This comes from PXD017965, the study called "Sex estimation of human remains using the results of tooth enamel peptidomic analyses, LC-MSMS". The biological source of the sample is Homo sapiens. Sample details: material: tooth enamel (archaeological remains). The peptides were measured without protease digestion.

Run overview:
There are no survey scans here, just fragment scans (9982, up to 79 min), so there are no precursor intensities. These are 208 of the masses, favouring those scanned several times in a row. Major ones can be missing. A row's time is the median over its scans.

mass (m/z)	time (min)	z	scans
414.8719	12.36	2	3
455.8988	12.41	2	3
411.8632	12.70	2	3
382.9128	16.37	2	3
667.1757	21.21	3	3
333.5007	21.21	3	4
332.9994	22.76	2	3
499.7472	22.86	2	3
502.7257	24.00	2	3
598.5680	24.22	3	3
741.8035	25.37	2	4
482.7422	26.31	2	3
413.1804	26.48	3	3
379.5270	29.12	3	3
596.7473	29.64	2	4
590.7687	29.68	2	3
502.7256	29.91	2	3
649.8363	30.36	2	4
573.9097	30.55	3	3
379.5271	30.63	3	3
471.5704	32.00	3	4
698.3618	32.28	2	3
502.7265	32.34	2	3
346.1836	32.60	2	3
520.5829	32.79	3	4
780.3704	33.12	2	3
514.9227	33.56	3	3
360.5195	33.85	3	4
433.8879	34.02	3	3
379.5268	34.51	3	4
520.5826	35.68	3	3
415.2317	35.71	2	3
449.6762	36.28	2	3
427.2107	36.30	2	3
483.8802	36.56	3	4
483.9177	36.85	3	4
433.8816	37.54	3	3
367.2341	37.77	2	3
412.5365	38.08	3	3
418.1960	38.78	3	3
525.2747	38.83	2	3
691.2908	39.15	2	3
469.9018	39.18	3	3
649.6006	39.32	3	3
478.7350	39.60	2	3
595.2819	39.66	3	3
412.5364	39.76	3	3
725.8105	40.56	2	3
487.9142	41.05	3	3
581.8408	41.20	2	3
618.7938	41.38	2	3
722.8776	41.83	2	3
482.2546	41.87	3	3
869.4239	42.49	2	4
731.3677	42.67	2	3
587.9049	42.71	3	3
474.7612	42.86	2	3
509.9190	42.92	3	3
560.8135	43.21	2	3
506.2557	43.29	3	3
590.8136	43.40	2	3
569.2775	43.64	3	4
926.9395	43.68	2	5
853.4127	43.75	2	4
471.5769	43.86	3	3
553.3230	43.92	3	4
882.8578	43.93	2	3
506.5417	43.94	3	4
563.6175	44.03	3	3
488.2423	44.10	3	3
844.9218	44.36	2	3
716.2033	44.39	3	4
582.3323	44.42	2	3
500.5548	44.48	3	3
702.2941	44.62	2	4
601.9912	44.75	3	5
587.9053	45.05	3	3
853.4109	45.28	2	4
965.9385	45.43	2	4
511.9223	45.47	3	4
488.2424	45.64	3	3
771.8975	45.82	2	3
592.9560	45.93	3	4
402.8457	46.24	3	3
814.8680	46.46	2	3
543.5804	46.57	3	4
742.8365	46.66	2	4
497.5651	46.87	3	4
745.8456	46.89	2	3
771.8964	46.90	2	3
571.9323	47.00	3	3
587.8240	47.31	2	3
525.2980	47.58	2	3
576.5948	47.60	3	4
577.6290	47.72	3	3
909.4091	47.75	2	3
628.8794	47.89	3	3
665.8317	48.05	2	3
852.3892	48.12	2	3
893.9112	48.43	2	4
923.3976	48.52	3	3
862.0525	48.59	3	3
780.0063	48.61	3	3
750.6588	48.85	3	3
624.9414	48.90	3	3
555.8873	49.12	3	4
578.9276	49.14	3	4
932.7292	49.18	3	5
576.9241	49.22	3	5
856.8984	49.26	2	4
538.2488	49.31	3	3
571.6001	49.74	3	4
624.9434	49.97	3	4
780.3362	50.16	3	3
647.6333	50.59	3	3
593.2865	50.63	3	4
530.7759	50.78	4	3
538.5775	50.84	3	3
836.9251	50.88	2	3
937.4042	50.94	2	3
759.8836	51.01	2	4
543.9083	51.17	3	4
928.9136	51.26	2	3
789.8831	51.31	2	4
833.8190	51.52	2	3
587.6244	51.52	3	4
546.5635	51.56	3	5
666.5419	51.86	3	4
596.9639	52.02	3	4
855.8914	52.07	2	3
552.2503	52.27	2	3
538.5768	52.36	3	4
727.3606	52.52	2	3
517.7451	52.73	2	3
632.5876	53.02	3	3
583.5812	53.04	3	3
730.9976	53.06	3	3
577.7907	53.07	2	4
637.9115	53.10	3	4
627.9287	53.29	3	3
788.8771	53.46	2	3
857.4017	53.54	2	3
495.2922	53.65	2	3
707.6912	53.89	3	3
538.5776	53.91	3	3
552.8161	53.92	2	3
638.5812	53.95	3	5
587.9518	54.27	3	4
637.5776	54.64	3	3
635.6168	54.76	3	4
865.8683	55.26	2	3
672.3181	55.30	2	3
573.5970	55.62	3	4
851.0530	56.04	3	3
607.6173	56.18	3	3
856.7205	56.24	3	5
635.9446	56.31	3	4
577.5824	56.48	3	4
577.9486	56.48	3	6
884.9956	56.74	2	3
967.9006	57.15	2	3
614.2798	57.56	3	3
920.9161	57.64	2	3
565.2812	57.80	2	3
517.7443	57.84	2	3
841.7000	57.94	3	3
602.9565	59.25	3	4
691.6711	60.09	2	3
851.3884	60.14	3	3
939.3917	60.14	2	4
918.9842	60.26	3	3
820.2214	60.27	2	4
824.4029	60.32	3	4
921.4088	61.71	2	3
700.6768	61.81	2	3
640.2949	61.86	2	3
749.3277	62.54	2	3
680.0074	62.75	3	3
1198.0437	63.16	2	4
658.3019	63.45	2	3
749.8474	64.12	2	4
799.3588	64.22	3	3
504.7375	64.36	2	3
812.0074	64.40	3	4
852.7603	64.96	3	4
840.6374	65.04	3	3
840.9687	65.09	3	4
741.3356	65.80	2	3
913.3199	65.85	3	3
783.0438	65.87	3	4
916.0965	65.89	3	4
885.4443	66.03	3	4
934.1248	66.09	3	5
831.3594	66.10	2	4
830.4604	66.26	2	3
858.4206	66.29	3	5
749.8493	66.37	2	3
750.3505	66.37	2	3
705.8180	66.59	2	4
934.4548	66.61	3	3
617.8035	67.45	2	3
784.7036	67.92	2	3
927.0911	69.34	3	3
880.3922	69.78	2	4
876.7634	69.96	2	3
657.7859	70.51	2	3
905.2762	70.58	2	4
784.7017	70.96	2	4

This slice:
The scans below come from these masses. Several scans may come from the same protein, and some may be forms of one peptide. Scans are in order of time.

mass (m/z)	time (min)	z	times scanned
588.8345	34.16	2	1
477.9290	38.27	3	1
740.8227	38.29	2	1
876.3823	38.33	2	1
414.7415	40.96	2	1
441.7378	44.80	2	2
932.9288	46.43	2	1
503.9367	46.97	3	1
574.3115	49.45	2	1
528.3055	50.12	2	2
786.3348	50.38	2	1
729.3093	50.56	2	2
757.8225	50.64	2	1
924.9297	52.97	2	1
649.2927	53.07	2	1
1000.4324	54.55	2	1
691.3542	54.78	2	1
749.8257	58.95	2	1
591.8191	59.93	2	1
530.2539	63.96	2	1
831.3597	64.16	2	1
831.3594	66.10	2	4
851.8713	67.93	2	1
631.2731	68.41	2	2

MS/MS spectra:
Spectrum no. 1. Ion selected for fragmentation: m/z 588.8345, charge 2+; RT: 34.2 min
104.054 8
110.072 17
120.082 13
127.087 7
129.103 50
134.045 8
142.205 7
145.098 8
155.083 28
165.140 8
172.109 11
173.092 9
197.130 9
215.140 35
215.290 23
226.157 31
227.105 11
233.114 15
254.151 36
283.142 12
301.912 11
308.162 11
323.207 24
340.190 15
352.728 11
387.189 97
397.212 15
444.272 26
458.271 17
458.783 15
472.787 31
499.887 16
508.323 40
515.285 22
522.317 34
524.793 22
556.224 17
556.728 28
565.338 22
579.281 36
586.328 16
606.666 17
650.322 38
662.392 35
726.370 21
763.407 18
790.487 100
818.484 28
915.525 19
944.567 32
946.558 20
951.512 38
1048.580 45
What it could be:
1. KPPKPELPGVD: firm, 99%
Ions assigned: y1 (134.045) | y2 (233.114) | y4 (387.189) | y7 (726.370) | y9 (951.512) | y10 (1048.580) | y10 2+ (524.793) | b2 (226.157) | b3 (323.207) | b7 (790.487) | b8 2+ (444.272) | b9 (944.567) | b9 2+ (472.787) | b10 2+ (522.317) | internal PG-CO (127.087) | internal PG (155.083) | internal PE (227.105) | internal PGV (254.151) | internal PEL (340.190) | internal ELPG (397.212) | internal PKPEL (565.338) | internal PPKPEL (662.392)

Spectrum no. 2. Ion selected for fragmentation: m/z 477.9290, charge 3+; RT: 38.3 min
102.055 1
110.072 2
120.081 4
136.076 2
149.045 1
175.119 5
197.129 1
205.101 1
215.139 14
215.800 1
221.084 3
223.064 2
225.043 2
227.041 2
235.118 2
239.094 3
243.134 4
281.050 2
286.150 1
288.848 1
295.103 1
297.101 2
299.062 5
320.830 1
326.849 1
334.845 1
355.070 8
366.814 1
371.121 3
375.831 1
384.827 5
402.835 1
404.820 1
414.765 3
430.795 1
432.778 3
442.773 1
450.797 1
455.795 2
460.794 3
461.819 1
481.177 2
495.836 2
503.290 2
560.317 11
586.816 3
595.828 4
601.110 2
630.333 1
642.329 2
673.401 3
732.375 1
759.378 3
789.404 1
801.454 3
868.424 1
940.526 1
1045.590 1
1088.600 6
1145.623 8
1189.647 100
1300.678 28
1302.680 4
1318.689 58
What it could be:
1. LETMRQLGSLQR: firm, 99%
Ions assigned: y1 (175.119) | y4 (503.290) | y5 (560.317) | y6 (673.401) | y7 (801.454) | y9 (1088.600) | y10 (1189.647) | y11 (1318.689) | b2 (243.134) | b6 (759.378) | y2-NH3 (286.150) | y8-NH3 (940.526) | y10-NH3 2+ (586.816) | y11-H2O (1300.678) | a2 (215.139) | imm(E) (102.055)

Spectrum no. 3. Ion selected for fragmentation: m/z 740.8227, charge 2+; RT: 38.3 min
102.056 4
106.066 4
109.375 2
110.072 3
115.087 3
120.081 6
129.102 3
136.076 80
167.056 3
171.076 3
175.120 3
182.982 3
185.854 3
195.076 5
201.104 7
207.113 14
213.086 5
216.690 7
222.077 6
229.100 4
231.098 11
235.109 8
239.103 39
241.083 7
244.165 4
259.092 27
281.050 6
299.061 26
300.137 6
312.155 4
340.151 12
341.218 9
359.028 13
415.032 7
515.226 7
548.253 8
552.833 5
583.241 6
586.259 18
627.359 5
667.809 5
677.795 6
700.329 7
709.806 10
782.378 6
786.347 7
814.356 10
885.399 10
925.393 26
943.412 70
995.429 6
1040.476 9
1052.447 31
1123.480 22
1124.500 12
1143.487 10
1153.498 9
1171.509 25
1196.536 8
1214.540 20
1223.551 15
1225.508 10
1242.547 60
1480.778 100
What it could be:
1. EEVAGGREDPMAYG: firm, 99%
Ions assigned: y2 (239.103) | y9 (995.429) | y10 (1052.447) | y11 (1123.480) | b2 (259.092) | b9 (943.412) | b10 (1040.476) | b11 (1171.509) | b11 2+ (586.259) | b12 (1242.547) | b2-H2O (241.083) | b3-H2O (340.151) | b9-H2O (925.393) | b11-H2O (1153.498) | b12-NH3 (1225.508) | a1 (102.056) | a2 (231.098) | internal PM-CO (201.104) | internal AY-CO (207.113) | internal DP (213.086) | internal PM (229.100) | internal AY (235.109) | internal PMA (300.137) | imm(Y) (136.076)

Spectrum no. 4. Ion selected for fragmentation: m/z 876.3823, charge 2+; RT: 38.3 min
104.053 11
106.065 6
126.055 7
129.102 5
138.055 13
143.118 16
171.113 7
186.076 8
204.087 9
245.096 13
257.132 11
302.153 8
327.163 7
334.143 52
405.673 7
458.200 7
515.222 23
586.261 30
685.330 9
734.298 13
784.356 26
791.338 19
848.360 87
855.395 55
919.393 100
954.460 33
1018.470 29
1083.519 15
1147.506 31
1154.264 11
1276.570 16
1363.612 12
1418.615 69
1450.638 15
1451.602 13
What it could be:
1. GIMSSEEVAGGREDPM[Oxidation]A: firm, 99%
Ions assigned: y3 (334.143) | y7 (791.338) | y8 (848.360) | y9 (919.393) | y11 (1147.506) | y12 (1276.570) | y14 (1450.638) | b2 (171.113) | b3 (302.153) | b7 (734.298) | b11 (1018.470) | b14 (1418.615) | y8-CH4SO (784.356) | y9-CH4SO (855.395) | y10-CH4SO (954.460) | b5-H2O (458.200) | a2 (143.118) | internal PM[Oxidation] (245.096) | imm(M) (104.053)

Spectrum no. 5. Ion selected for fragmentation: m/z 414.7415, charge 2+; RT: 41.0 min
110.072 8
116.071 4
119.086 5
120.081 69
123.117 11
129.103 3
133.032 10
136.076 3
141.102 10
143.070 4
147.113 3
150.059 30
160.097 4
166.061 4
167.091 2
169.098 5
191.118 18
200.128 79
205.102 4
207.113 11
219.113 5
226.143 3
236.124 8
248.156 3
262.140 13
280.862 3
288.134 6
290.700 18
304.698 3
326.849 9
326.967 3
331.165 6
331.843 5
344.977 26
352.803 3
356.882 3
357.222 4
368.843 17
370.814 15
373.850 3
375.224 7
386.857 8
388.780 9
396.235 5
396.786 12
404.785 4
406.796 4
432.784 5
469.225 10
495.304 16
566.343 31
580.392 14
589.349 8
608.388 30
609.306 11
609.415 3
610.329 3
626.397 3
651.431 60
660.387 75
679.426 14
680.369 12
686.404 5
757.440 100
What it could be:
1. APARLGIM: firm, 99%
Ions assigned: y1 (150.059) | y5 (589.349) | y6 (660.387) | y7 (757.440) | b2 (169.098) | b4 (396.235) | b6 (566.343) | b7 (679.426) | a2 (141.102) | a7 (651.431) | internal PARLG (495.304) | internal PARLGI (608.388)

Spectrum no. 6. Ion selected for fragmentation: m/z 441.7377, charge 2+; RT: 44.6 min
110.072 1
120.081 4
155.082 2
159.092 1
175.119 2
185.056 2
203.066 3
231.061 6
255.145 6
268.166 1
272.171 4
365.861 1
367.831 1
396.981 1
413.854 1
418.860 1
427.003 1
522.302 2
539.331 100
What it could be:
1. DDIPGLPR: good, 95%
Ions assigned: y1 (175.119) | y2 (272.171) | y5 (539.331) | b2 (231.061) | y2-NH3 (255.145) | y5-NH3 (522.302) | a2 (203.066) | internal PG (155.082) | internal IPG (268.166)

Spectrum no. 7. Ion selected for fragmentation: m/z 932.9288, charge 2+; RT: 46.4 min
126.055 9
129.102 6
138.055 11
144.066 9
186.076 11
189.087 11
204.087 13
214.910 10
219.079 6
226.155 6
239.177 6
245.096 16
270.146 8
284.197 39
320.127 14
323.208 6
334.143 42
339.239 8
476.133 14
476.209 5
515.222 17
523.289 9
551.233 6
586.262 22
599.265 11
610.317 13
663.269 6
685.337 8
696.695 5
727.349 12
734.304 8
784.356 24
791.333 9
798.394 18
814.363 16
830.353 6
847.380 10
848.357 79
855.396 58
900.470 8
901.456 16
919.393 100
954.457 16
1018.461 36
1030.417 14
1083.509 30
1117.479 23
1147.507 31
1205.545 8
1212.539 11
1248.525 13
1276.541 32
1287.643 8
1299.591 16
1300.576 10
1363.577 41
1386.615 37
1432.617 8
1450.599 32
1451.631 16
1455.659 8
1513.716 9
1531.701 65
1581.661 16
Compared with scan 4, the neutral mass is about 113.09 Da heavier. Recurring here: scan 4's y3, y7, y8, y9 and y11. Moved by the same mass: scan 4's b2 to 284.197 (b3 here), b7 to 847.380 (b8 here), b14 to 1531.701 (b15 here).
What it could be:
1. LGIMSSEEVAGGREDPM[Oxidation]A: firm, 99%
Ions assigned: y3 (334.143) | y6 (734.304) | y7 (791.333) | y8 (848.357) | y9 (919.393) | y10 (1018.461) | y11 (1147.507) | y12 (1276.541) | y13 (1363.577) | y14 (1450.599) | y15 (1581.661) | b3 (284.197) | b8 (847.380) | b13 (1287.643) | b15 (1531.701) | y2-H2O (219.079) | y3-CH4SO (270.146) | y8-CH4SO (784.356) | y8-H2O (830.353) | y9-CH4SO (855.396) | y10-CH4SO (954.457) | y11-CH4SO (1083.509) | y12-CH4SO (1212.539) | y14-CH4SO (1386.615) | internal PM[Oxidation] (245.096)

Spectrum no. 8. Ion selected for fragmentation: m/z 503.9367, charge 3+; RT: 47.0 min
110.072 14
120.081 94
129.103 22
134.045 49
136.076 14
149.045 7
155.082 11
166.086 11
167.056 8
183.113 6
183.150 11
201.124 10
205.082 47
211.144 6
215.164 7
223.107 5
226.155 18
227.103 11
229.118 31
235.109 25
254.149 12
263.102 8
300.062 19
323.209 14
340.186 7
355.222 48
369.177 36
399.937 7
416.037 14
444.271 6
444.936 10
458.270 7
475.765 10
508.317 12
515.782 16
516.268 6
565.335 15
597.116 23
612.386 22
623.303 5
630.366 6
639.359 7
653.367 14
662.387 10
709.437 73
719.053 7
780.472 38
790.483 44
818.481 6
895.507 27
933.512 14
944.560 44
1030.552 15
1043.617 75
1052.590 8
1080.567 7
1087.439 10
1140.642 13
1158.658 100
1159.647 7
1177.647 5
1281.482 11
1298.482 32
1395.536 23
Against scan 1, the neutral mass is about 333.13 Da heavier. The peaks in common include scan 1's b2, b3, b7, b8 2+, b9 and y1.
What it could be:
1. KPPKPELPGVDFAD: firm, 99%
Ions assigned: y1 (134.045) | y2 (205.082) | b2 (226.155) | b3 (323.209) | b7 (790.483) | b8 2+ (444.271) | b9 (944.560) | b10 (1043.617) | b11 (1158.658) | b12 2+ (653.367) | b11-H2O (1140.642) | internal PGV (254.149) | internal PEL (340.186) | internal PGVD (369.177) | internal PKPEL (565.335) | internal PPKPEL (662.387) | imm(F) (120.081)

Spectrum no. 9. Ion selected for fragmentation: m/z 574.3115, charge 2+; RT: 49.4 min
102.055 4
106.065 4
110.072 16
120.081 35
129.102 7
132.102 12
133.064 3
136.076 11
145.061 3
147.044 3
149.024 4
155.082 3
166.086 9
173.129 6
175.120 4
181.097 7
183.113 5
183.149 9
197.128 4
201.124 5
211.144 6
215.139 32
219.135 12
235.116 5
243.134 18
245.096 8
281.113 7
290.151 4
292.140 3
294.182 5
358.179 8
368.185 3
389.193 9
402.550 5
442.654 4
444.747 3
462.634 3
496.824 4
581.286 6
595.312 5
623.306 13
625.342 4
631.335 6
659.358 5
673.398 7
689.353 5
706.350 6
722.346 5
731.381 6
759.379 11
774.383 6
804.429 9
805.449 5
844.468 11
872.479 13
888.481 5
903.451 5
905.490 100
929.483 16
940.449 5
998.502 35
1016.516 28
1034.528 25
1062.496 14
Relative to scan 2, the neutral mass is about 284.16 Da lighter. Recurring here: that scan's b2 and b6. Moved by the same mass: scan 2's y4 to 219.135 (y2 here), y9 to 804.429 (y7 here), y10 to 905.490 (y8 here), y11 to 1034.528 (y9 here).
What it could be:
1. LETMRQLGSL: firm, 99%
Ions assigned: y1 (132.102) | y2 (219.135) | y6 (673.398) | y7 (804.429) | y8 (905.490) | y9 (1034.528) | b2 (243.134) | b5 (631.335) | b6 (759.379) | b7 (872.479) | b8 (929.483) | b9 (1016.516) | y2-H2O (201.124) | b9-H2O (998.502) | a2 (215.139) | a6 (731.381) | a7 (844.468) | internal GS (145.061) | internal TMR (389.193) | imm(E) (102.055)

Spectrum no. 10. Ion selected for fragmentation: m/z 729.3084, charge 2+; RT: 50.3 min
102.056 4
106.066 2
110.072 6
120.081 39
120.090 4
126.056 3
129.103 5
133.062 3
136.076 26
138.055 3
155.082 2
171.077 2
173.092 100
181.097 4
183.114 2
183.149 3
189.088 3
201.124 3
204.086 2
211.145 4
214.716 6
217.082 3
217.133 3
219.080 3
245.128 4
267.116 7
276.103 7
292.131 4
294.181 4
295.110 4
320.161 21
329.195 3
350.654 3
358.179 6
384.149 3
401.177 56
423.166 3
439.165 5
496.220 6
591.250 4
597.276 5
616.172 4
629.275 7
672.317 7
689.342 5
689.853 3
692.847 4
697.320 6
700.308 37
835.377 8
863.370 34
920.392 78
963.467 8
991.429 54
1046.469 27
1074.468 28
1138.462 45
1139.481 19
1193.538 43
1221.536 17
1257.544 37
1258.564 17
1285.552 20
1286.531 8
What it could be:
1. REDPMAYGAM[Oxidation]FPG: good, 90%
Ions assigned: y2 (173.092) | y3 (320.161) | b3 (401.177) | b5 (629.275) | b6 (700.308) | b6 2+ (350.654) | b7 (863.370) | b8 (920.392) | b9 (991.429) | b9 2+ (496.220) | b10 (1138.462) | y2-H2O (155.082) | b3-NH3 (384.149) | b10-CH4SO (1074.468) | b11-CH4SO (1221.536) | a6 (672.317) | a7 (835.377) | internal FP-CO (217.133) | internal AM[Oxidation] (219.080) | internal FP (245.128) | internal M[Oxidation]F-CO (267.116) | internal GAM[Oxidation] (276.103) | internal AYG (292.131) | internal M[Oxidation]F (295.110) | internal MAYG (423.166) | internal YGAM[Oxidation] (439.165) | imm(E) (102.056) | imm(F) (120.081) | imm(Y) (136.076)

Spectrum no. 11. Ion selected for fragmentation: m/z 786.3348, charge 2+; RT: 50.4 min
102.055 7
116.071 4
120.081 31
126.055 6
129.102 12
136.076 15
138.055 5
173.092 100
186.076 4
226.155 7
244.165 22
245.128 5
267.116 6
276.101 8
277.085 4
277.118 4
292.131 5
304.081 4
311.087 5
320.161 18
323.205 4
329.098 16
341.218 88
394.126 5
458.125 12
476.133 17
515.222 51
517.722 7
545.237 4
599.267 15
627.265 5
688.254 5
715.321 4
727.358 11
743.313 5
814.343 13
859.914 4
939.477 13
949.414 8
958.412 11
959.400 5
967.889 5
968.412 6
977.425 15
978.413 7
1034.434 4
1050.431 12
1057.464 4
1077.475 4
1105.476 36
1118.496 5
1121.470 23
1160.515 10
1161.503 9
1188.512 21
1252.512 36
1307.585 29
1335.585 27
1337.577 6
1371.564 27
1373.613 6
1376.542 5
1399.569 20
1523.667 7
Compared with scan 10, this peptide measures about 114.05 Da heavier. The peaks in common include that scan's y2 and y3. Moved by the same mass: that scan's b3 to 515.222 (b5 here), b5 to 743.313 (b7 here), b6 to 814.343 (b8 here), b7 to 977.425 (b9 here), b8 to 1034.434 (b10 here).
What it could be:
1. GGREDPMAYGAM[Oxidation]FPG: firm, 99%
Ions assigned: y2 (173.092) | y3 (320.161) | b5 (515.222) | b7 (743.313) | b8 (814.343) | b9 (977.425) | b10 (1034.434) | b10 2+ (517.722) | b11 (1105.476) | b12 (1252.512) | b13 (1399.569) | b9-H2O (959.400) | b12-CH4SO (1188.512) | b13-CH4SO (1335.585) | a7 (715.321) | a11 (1077.475) | internal FP (245.128) | internal GAM[Oxidation] (276.101) | internal AYG (292.131) | imm(E) (102.055) | imm(F) (120.081) | imm(Y) (136.076)

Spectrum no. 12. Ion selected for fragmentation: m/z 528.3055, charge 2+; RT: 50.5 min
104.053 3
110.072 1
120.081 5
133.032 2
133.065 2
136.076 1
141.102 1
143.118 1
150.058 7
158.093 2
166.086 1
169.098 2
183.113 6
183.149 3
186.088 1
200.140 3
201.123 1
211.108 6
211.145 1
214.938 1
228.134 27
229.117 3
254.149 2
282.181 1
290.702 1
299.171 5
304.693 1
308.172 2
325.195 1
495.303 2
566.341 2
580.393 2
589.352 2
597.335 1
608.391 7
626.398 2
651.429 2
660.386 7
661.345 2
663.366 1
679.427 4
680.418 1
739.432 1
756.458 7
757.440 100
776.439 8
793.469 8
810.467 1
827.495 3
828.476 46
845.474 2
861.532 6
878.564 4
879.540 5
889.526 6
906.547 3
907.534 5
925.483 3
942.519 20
Compared with scan 5, this peptide measures about 227.13 Da heavier. Recurring here: scan 5's y1, y5, y6 and y7. Shifted by that mass: that scan's b6 to 793.469 (b8 here), b7 to 906.547 (b9 here).
What it could be:
1. LNAPARLGIM: firm, 99%
Ions assigned: y1 (150.058) | y5 (589.352) | y6 (660.386) | y7 (757.440) | y8 (828.476) | y9 (942.519) | b2 (228.134) | b3 (299.171) | b8 (793.469) | b9 (906.547) | b2-NH3 (211.108) | b8-NH3 (776.439) | b9-NH3 (889.526) | a2 (200.140) | internal AP-CO (141.102) | internal NA-CO (158.093) | internal AP (169.098) | internal NA (186.088) | internal PAR (325.195) | internal PARLG (495.303) | internal PARLGI (608.391) | imm(M) (104.053)

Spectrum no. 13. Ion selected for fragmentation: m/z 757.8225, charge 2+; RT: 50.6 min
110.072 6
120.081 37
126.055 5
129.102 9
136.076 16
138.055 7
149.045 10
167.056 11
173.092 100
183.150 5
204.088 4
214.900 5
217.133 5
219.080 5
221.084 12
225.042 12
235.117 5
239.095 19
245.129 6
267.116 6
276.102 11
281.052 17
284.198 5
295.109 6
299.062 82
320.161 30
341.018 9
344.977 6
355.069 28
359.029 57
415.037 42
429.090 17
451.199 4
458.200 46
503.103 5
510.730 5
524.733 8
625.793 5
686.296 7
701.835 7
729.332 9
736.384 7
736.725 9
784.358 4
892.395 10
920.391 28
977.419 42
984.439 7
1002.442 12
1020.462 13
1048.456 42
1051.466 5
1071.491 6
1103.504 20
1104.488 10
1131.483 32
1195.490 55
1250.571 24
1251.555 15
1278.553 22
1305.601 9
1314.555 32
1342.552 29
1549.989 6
Against scan 11, the neutral mass is about 57.02 Da lighter. Recurring here: scan 11's y2 and y3. Shifted by that mass: that scan's b5 to 458.200 (b4 here), b7 to 686.296 (b6 here), b9 to 920.391 (b8 here), b10 to 977.419 (b9 here), b11 to 1048.456 (b10 here).
What it could be:
1. GREDPMAYGAM[Oxidation]FPG: firm, 99%
Ions assigned: y2 (173.092) | y3 (320.161) | b4 (458.200) | b6 (686.296) | b8 (920.391) | b9 (977.419) | b10 (1048.456) | b10 2+ (524.733) | b11 (1195.490) | b12 (1342.552) | b11-CH4SO (1131.483) | b12-CH4SO (1278.553) | a8 (892.395) | a10 (1020.462) | a12 (1314.555) | internal GAM[Oxidation] (276.102) | imm(F) (120.081) | imm(Y) (136.076)

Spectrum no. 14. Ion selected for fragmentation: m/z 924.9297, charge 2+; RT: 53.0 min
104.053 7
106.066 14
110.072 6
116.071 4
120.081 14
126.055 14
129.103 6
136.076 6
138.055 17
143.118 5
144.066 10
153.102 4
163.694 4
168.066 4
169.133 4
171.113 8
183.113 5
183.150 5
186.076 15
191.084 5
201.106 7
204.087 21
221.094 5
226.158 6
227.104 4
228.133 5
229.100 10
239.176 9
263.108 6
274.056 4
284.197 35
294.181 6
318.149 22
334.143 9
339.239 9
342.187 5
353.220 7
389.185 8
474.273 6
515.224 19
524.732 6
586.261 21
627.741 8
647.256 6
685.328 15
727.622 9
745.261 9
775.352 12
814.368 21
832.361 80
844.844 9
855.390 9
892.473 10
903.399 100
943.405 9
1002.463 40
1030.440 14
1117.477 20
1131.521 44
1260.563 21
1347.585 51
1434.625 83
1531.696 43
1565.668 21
Compared with scan 7, this peptide measures about 16.00 Da lighter. The peaks in common include scan 7's b3 and b15. Moved by the same mass: that scan's y3 to 318.149, y7 to 775.352, y8 to 832.361, y9 to 903.399, y10 to 1002.463.
What it could be:
1. LGIMSSEEVAGGREDPMA: firm, 99%
Ions assigned: y2 (221.094) | y3 (318.149) | y7 (775.352) | y8 (832.361) | y9 (903.399) | y10 (1002.463) | y12 (1260.563) | y13 (1347.585) | y14 (1434.625) | y15 (1565.668) | b2 (171.113) | b3 (284.197) | b12 (1131.521) | b15 (1531.696) | b2-H2O (153.102) | a2 (143.118) | internal PM-CO (201.106) | internal VAG (228.133) | internal PM (229.100) | internal AGGR (342.187) | internal GIMS (389.185) | imm(M) (104.053)

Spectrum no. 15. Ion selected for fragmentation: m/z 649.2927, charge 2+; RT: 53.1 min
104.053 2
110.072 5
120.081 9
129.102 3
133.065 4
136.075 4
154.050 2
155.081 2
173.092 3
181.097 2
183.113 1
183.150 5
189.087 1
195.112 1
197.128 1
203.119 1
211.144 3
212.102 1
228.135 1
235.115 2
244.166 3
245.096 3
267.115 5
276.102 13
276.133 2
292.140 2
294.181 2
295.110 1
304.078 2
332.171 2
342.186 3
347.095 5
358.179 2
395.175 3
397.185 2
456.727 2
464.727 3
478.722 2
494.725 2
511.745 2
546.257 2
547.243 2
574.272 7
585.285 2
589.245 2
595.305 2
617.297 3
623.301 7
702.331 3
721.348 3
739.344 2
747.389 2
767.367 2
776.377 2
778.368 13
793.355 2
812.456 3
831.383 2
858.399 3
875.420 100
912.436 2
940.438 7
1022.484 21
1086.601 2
What it could be:
1. GAM[Oxidation]FPGFGGMRPG: firm, 99%
Ions assigned: y2 (173.092) | y6 (574.272) | y7 (721.348) | y8 (778.368) | y9 (875.420) | y10 (1022.484) | y10 2+ (511.745) | b3 (276.102) | y2-H2O (155.081) | y9-NH3 (858.399) | b3-CH4SO (212.102) | precursor-CH4SO 2+ (617.297) | internal M[Oxidation]F-CO (267.115) | internal M[Oxidation]F (295.110) | imm(M) (104.053) | imm(F) (120.081)

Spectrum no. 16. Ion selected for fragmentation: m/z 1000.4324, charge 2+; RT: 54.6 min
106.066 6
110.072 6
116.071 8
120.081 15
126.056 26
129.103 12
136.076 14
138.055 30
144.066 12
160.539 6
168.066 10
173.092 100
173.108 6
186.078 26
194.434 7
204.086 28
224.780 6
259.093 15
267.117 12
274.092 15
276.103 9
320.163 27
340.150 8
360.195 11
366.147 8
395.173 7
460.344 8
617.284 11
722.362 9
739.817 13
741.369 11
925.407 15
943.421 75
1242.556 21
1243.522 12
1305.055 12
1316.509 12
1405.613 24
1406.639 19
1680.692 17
Compared with scan 11, the neutral mass is about 428.20 Da heavier. Shared peaks include that scan's y2 and y3. Moved by the same mass: scan 11's b5 to 943.421 (b9 here), b8 to 1242.556 (b12 here), b9 to 1405.613 (b13 here), b12 to 1680.692 (b16 here).
What it could be:
1. EEVAGGREDPMAYGAM[Oxidation]FPG: good, 85%
2. EEVAGGREDPM[Oxidation]AYGAMFPG: speculative, 5%
Ions assigned for the first candidate: y2 (173.092) | y3 (320.163) | b2 (259.093) | b9 (943.421) | b12 (1242.556) | b13 (1405.613) | b16 (1680.692) | b3-H2O (340.150) | b9-H2O (925.407) | internal GAM[Oxidation] (276.103) | imm(F) (120.081) | imm(Y) (136.076)

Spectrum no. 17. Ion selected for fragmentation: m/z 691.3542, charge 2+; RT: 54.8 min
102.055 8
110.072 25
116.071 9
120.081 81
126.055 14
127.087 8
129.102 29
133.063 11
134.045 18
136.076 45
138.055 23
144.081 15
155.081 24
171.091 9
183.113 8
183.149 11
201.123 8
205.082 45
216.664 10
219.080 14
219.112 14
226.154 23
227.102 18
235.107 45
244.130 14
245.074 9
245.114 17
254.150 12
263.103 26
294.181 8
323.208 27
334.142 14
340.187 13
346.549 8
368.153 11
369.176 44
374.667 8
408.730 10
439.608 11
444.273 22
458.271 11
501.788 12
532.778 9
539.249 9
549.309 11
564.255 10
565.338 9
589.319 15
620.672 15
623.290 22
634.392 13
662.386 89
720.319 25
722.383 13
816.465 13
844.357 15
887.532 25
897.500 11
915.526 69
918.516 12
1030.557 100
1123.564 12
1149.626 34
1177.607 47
Against scan 8, the neutral mass is about 128.09 Da lighter. Shared peaks include that scan's y1 and y2. Shifted by that mass, divided by the ion's charge: that scan's b7 to 662.386 (b6 here), b9 to 816.465 (b8 here), b10 to 915.526 (b9 here), b11 to 1030.557 (b10 here), b12 2+ to 589.319 (b11 2+ here).
What it could be:
1. PPKPELPGVDFAD: firm, 98%
Ions assigned: y1 (134.045) | y2 (205.082) | y7 (720.319) | b3 (323.208) | b5 (549.309) | b6 (662.386) | b8 (816.465) | b8 2+ (408.730) | b9 (915.526) | b9 2+ (458.271) | b10 (1030.557) | b11 (1177.607) | b11 2+ (589.319) | y3-H2O (334.142) | a6 (634.392) | a9 (887.532) | a11 (1149.626) | internal PG-CO (127.087) | internal PG (155.081) | internal FA (219.112) | internal PK (226.154) | internal PE (227.102) | internal DF-CO (235.107) | internal PGV (254.150) | internal DF (263.103) | internal PEL (340.187) | internal PGVD (369.176) | internal PKPEL (565.338) | imm(E) (102.055) | imm(F) (120.081)

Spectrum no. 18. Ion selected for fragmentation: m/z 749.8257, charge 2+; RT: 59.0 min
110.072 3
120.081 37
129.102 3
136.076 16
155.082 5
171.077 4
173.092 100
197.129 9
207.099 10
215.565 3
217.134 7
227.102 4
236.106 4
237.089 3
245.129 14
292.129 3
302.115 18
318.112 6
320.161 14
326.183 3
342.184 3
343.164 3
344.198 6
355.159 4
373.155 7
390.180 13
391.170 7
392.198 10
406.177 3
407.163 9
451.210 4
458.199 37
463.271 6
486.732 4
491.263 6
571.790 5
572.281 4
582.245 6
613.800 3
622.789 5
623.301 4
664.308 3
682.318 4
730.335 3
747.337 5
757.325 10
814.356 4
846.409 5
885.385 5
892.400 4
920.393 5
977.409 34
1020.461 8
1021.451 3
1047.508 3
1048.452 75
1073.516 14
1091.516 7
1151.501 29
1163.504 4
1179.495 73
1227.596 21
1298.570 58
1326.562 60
Against scan 13, this peptide measures about 15.99 Da lighter. The peaks in common include that scan's b4, b8, b9, b10, y2 and y3. Shifted by that mass: scan 13's b11 to 1179.495, b12 to 1326.562.
What it could be:
1. GREDPMAYGAMFPG: firm, 99%
Ions assigned: y2 (173.092) | y3 (320.161) | b4 (458.199) | b7 (757.325) | b8 (920.393) | b9 (977.409) | b10 (1048.452) | b11 (1179.495) | b12 (1326.562) | y2-H2O (155.082) | a8 (892.400) | a10 (1020.461) | a11 (1151.501) | a12 (1298.570) | internal FP-CO (217.134) | internal FP (245.129) | internal AYG (292.129) | imm(F) (120.081) | imm(Y) (136.076)

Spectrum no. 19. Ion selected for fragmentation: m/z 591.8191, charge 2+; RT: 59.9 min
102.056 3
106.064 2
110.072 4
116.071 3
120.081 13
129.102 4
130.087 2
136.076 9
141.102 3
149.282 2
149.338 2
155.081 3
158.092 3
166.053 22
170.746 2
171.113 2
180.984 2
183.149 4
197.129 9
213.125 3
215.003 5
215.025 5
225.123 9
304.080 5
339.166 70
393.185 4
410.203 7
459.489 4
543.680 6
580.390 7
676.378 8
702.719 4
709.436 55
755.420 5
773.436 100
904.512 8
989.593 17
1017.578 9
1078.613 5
What it could be:
1. [Gln->pyro-Glu]-QLNAPARLGIM[Oxidation]: firm, 99%
Ions assigned: y1 (166.053) | y6 (676.378) | y7 (773.436) | b2 (225.123) | b3 (339.166) | b4 (410.203) | b9 (904.512) | b10 (1017.578) | y1-CH4SO (102.056) | y7-CH4SO (709.436) | a2 (197.129) | a10 (989.593) | internal LG (171.113)

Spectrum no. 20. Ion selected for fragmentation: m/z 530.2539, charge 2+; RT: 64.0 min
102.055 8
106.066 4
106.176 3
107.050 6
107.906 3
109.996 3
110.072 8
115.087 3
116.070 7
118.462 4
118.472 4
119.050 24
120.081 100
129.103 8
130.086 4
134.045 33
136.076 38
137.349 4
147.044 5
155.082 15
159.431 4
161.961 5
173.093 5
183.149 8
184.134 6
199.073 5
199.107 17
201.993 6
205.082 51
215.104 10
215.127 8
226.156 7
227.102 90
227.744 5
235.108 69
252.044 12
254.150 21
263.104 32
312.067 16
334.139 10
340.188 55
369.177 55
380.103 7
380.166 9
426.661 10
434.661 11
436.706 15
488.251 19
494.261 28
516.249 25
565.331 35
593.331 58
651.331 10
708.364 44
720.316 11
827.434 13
Against scan 17, this peptide measures about 322.20 Da lighter. Shared peaks include that scan's y1, y2 and y7. Shifted by that mass: scan 17's b5 to 227.102 (b2 here), b6 to 340.188 (b3 here), b8 to 494.261 (b5 here), b9 to 593.331 (b6 here), b10 to 708.364 (b7 here).
What it could be:
1. PELPGVDFAD: firm, 99%
Ions assigned: y1 (134.045) | y2 (205.082) | y7 (720.316) | b2 (227.102) | b3 (340.188) | b5 (494.261) | b6 (593.331) | b7 (708.364) | y3-H2O (334.139) | a2 (199.107) | internal PG (155.082) | internal VD (215.104) | internal DF-CO (235.108) | internal PGV (254.150) | internal DF (263.104) | internal PGVD (369.177) | internal PGVDF (516.249) | imm(E) (102.055) | imm(F) (120.081)

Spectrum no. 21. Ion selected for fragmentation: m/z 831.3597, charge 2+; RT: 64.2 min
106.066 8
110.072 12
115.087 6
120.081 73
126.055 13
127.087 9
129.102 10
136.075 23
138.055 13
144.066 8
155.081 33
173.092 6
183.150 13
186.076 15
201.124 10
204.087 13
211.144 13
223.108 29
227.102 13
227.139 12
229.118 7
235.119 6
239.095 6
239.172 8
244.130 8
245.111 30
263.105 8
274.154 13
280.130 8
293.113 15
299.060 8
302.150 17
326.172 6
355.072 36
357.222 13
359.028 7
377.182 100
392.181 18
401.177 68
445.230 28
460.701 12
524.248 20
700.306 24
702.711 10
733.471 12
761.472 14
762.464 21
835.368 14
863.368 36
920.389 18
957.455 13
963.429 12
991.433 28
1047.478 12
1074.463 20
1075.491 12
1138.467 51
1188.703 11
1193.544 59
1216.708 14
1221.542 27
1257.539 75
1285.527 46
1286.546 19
Compared with scan 10, this peptide measures about 204.10 Da heavier. Shared peaks include that scan's b3, b6, b7, b8, b9 and b10.
What it could be:
1. REDPMAYGAM[Oxidation]FPGFG: firm, 99%
Ions assigned: y2 (223.108) | y3 (280.130) | y4 (377.182) | y5 (524.248) | b3 (401.177) | b6 (700.306) | b7 (863.368) | b8 (920.389) | b8 2+ (460.701) | b9 (991.433) | b10 (1138.467) | b11 (1285.527) | b10-CH4SO (1074.463) | b11-CH4SO (1221.542) | a9 (963.429) | a11 (1257.539) | internal PG-CO (127.087) | internal PG (155.081) | internal FPG (302.150) | imm(F) (120.081) | imm(Y) (136.075)

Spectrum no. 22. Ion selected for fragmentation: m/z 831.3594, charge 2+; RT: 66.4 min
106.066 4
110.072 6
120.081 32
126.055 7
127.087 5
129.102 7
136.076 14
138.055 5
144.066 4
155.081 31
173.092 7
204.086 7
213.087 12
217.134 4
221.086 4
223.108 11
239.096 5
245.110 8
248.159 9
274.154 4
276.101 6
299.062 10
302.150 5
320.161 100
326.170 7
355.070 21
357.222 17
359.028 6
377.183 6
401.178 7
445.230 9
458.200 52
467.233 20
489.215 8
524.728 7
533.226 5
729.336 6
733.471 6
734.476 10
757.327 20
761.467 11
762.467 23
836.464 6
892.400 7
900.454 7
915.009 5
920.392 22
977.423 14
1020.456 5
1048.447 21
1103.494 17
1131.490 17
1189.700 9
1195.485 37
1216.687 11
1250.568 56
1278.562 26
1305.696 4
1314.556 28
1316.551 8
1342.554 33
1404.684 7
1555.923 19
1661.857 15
Compared with scan 13, this peptide measures about 147.07 Da heavier. Shared peaks include that scan's b4, b8, b9, b10, b10 2+, b11 and b12. Shifted by that mass: scan 13's y2 to 320.161 (y3 here), y3 to 467.233 (y4 here).
What it could be:
1. GREDPMAYGAM[Oxidation]FPGF: firm, 99%
Ions assigned: y2 (223.108) | y3 (320.161) | y4 (467.233) | b4 (458.200) | b7 (757.327) | b8 (920.392) | b9 (977.423) | b9 2+ (489.215) | b10 (1048.447) | b10 2+ (524.728) | b11 (1195.485) | b12 (1342.554) | y3-H2O (302.150) | b11-CH4SO (1131.490) | b12-CH4SO (1278.562) | a7 (729.336) | a8 (892.400) | a10 (1020.456) | a12 (1314.556) | internal PG-CO (127.087) | internal PG (155.081) | internal DP (213.087) | internal GAM[Oxidation] (276.101) | internal RED (401.178) | imm(F) (120.081) | imm(Y) (136.076)

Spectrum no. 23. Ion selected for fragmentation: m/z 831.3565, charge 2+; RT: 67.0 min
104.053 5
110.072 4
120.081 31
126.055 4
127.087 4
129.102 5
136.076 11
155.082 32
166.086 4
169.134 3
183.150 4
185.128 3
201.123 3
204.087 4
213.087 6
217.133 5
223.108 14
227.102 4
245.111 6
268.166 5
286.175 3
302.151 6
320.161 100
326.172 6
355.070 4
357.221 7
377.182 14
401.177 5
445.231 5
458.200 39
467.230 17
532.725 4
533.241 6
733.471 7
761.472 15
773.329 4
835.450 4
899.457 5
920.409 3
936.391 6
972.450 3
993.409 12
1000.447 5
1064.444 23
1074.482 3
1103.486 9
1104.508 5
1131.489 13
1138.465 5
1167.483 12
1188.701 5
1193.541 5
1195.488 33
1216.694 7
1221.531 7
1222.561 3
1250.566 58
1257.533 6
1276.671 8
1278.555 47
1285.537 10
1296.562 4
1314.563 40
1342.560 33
Same precursor as scan 22. A modification may sit on another residue here, which would move the fragments between the two sites. Recurring here: scan 22's b4, b11, b12, y2, y3 and y4.
What it could be:
1. GREDPM[Oxidation]AYGAMFPGF: firm, 99%
Ions assigned: y1 (166.086) | y2 (223.108) | y3 (320.161) | y4 (467.230) | b4 (458.200) | b7 (773.329) | b8 (936.391) | b9 (993.409) | b10 (1064.444) | b10 2+ (532.725) | b11 (1195.488) | b12 (1342.560) | y3-H2O (302.151) | b10-CH4SO (1000.447) | b11-CH4SO (1131.489) | b12-CH4SO (1278.555) | a12 (1314.563) | internal PG-CO (127.087) | internal PG (155.082) | internal DP (213.087) | internal RED (401.177) | imm(M) (104.053) | imm(F) (120.081) | imm(Y) (136.076)

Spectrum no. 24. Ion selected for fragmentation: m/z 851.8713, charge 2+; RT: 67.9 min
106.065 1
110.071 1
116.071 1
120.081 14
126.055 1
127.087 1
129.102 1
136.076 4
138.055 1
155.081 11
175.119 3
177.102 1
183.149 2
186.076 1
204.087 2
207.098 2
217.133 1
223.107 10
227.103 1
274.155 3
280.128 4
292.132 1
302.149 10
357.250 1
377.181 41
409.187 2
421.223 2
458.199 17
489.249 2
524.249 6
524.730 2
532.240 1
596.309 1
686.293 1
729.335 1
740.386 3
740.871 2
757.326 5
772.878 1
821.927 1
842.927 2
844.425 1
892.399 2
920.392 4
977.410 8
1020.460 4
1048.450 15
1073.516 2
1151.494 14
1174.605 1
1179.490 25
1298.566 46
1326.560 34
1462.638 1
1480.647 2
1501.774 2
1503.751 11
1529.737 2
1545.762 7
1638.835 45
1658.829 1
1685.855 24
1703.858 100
Compared with scan 18, this peptide measures about 204.09 Da heavier. Recurring here: that scan's b4, b7, b8, b9, b10, b11 and b12. Shifted by that mass: scan 18's y2 to 377.181 (y4 here), y3 to 524.249 (y5 here).
What it could be:
1. GREDPMAYGAMFPGFG: firm, 99%
Ions assigned: y2 (223.107) | y3 (280.128) | y4 (377.181) | y5 (524.249) | b4 (458.199) | b6 (686.293) | b7 (757.326) | b8 (920.392) | b9 (977.410) | b10 (1048.450) | b10 2+ (524.730) | b11 (1179.490) | b12 (1326.560) | a7 (729.335) | a8 (892.399) | a10 (1020.460) | a11 (1151.494) | a12 (1298.566) | internal FPG (302.149) | imm(F) (120.081) | imm(Y) (136.076)

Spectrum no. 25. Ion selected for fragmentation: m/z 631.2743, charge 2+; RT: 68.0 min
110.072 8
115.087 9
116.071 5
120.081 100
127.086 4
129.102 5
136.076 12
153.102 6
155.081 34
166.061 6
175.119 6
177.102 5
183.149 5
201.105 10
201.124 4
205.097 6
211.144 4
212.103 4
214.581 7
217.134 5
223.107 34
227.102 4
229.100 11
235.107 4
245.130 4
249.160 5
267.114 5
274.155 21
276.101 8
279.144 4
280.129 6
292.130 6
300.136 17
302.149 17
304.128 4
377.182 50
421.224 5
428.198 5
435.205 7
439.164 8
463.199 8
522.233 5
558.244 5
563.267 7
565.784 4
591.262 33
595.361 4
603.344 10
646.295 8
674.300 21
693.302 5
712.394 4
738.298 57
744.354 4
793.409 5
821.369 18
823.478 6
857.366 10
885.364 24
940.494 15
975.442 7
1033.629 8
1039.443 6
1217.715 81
Compared with scan 21, this peptide measures about 400.17 Da lighter. Shared peaks include scan 21's y2, y3 and y4. Shifted by that mass: scan 21's b6 to 300.136 (b3 here), b7 to 463.199 (b4 here), b9 to 591.262 (b6 here), b10 to 738.298 (b7 here), b11 to 885.364 (b8 here).
What it could be:
1. PMAYGAM[Oxidation]FPGFG: firm, 99%
Ions assigned: y2 (223.107) | y3 (280.129) | y4 (377.182) | b2 (229.100) | b3 (300.136) | b4 (463.199) | b6 (591.262) | b7 (738.298) | b8 (885.364) | b10 (1039.443) | y2-H2O (205.097) | b7-CH4SO (674.300) | b8-CH4SO (821.369) | b10-CH4SO (975.442) | a2 (201.105) | a4 (435.205) | a6 (563.267) | a8 (857.366) | internal PG-CO (127.086) | internal PG (155.081) | internal FP-CO (217.134) | internal AY (235.107) | internal FP (245.130) | internal GAM[Oxidation] (276.101) | internal AYG (292.130) | internal FPG (302.149) | internal YGAM[Oxidation] (439.164) | imm(F) (120.081) | imm(Y) (136.076)

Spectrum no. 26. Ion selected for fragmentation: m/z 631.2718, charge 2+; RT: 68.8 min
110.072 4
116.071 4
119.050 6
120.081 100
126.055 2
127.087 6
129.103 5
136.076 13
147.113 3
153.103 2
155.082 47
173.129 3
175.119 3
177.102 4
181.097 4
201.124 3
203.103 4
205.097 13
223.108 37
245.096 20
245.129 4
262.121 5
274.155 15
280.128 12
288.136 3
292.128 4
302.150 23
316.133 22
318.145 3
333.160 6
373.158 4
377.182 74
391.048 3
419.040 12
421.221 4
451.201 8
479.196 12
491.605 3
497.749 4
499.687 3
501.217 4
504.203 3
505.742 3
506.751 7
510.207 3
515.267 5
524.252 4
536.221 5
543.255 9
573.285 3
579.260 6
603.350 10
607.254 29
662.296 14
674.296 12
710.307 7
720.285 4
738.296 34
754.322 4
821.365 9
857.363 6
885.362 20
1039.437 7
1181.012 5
The same precursor as scan 25. A modification may sit on another residue here, which would move the fragments between the two sites. Shared peaks include scan 25's b7, b8, b10, y2, y3 and y4.
What it could be:
1. PM[Oxidation]AYGAMFPGFG: firm, 99%
Ions assigned: y2 (223.108) | y3 (280.128) | y4 (377.182) | y5 (524.252) | b2 (245.096) | b3 (316.133) | b4 (479.196) | b5 (536.221) | b6 (607.254) | b7 (738.296) | b8 (885.362) | b10 (1039.437) | y2-H2O (205.097) | y3-H2O (262.121) | b2-CH4SO (181.097) | b6-CH4SO (543.255) | b7-CH4SO (674.296) | b7-H2O (720.285) | b8-CH4SO (821.365) | a3 (288.136) | a4 (451.201) | a6 (579.260) | a8 (857.363) | internal PG-CO (127.087) | internal PG (155.082) | internal FP (245.129) | internal AYG (292.128) | internal FPG (302.150) | imm(F) (120.081) | imm(Y) (136.076)

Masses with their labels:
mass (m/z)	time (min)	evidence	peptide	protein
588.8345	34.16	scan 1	KPPKPELPGVD	AMBN
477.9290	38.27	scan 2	LETMRQLGSLQR	AMBN
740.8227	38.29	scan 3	EEVAGGREDPMAYG	AMBN
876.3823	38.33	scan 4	GIMSSEEVAGGREDPM[Oxidation]A	AMBN
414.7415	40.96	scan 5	APARLGIM	AMBN
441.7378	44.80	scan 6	DDIPGLPR	AMBN
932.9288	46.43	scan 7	LGIMSSEEVAGGREDPM[Oxidation]A	AMBN
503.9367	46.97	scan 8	KPPKPELPGVDFAD	AMBN
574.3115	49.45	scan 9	LETMRQLGSL	AMBN
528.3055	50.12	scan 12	LNAPARLGIM	AMBN
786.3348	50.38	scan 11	GGREDPMAYGAM[Oxidation]FPG	AMBN
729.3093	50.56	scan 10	REDPMAYGAM[Oxidation]FPG	AMBN
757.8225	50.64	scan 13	GREDPMAYGAM[Oxidation]FPG	AMBN
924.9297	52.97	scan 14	LGIMSSEEVAGGREDPMA	AMBN
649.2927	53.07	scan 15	GAM[Oxidation]FPGFGGMRPG	AMBN
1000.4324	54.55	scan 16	EEVAGGREDPMAYGAM[Oxidation]FPG (site uncertain)	AMBN
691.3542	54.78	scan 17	PPKPELPGVDFAD	AMBN
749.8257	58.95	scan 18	GREDPMAYGAMFPG	AMBN
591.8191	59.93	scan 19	[Gln->pyro-Glu]-QLNAPARLGIM[Oxidation]	AMBN
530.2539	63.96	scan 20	PELPGVDFAD	AMBN
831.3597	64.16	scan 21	REDPMAYGAM[Oxidation]FPGFG	AMBN
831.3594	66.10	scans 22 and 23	GREDPMAYGAM[Oxidation]FPGF	AMBN
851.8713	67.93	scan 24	GREDPMAYGAMFPGFG	AMBN
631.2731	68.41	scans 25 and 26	PMAYGAM[Oxidation]FPGFG	AMBN

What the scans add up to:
- Scans 1, 2, 3, 4, 5, 6, 7, 8, 9, 10, 11, 12, 13, 14, 15, 16, 17, 18, 19, 20, 21, 22, 23, 24, 25 and 26: 22 peptides of Ameloblastin (AMBN, Q9NP70). These scans cover residues 44-55, 172-185, 250-288 and 359-366 of its 447 residues.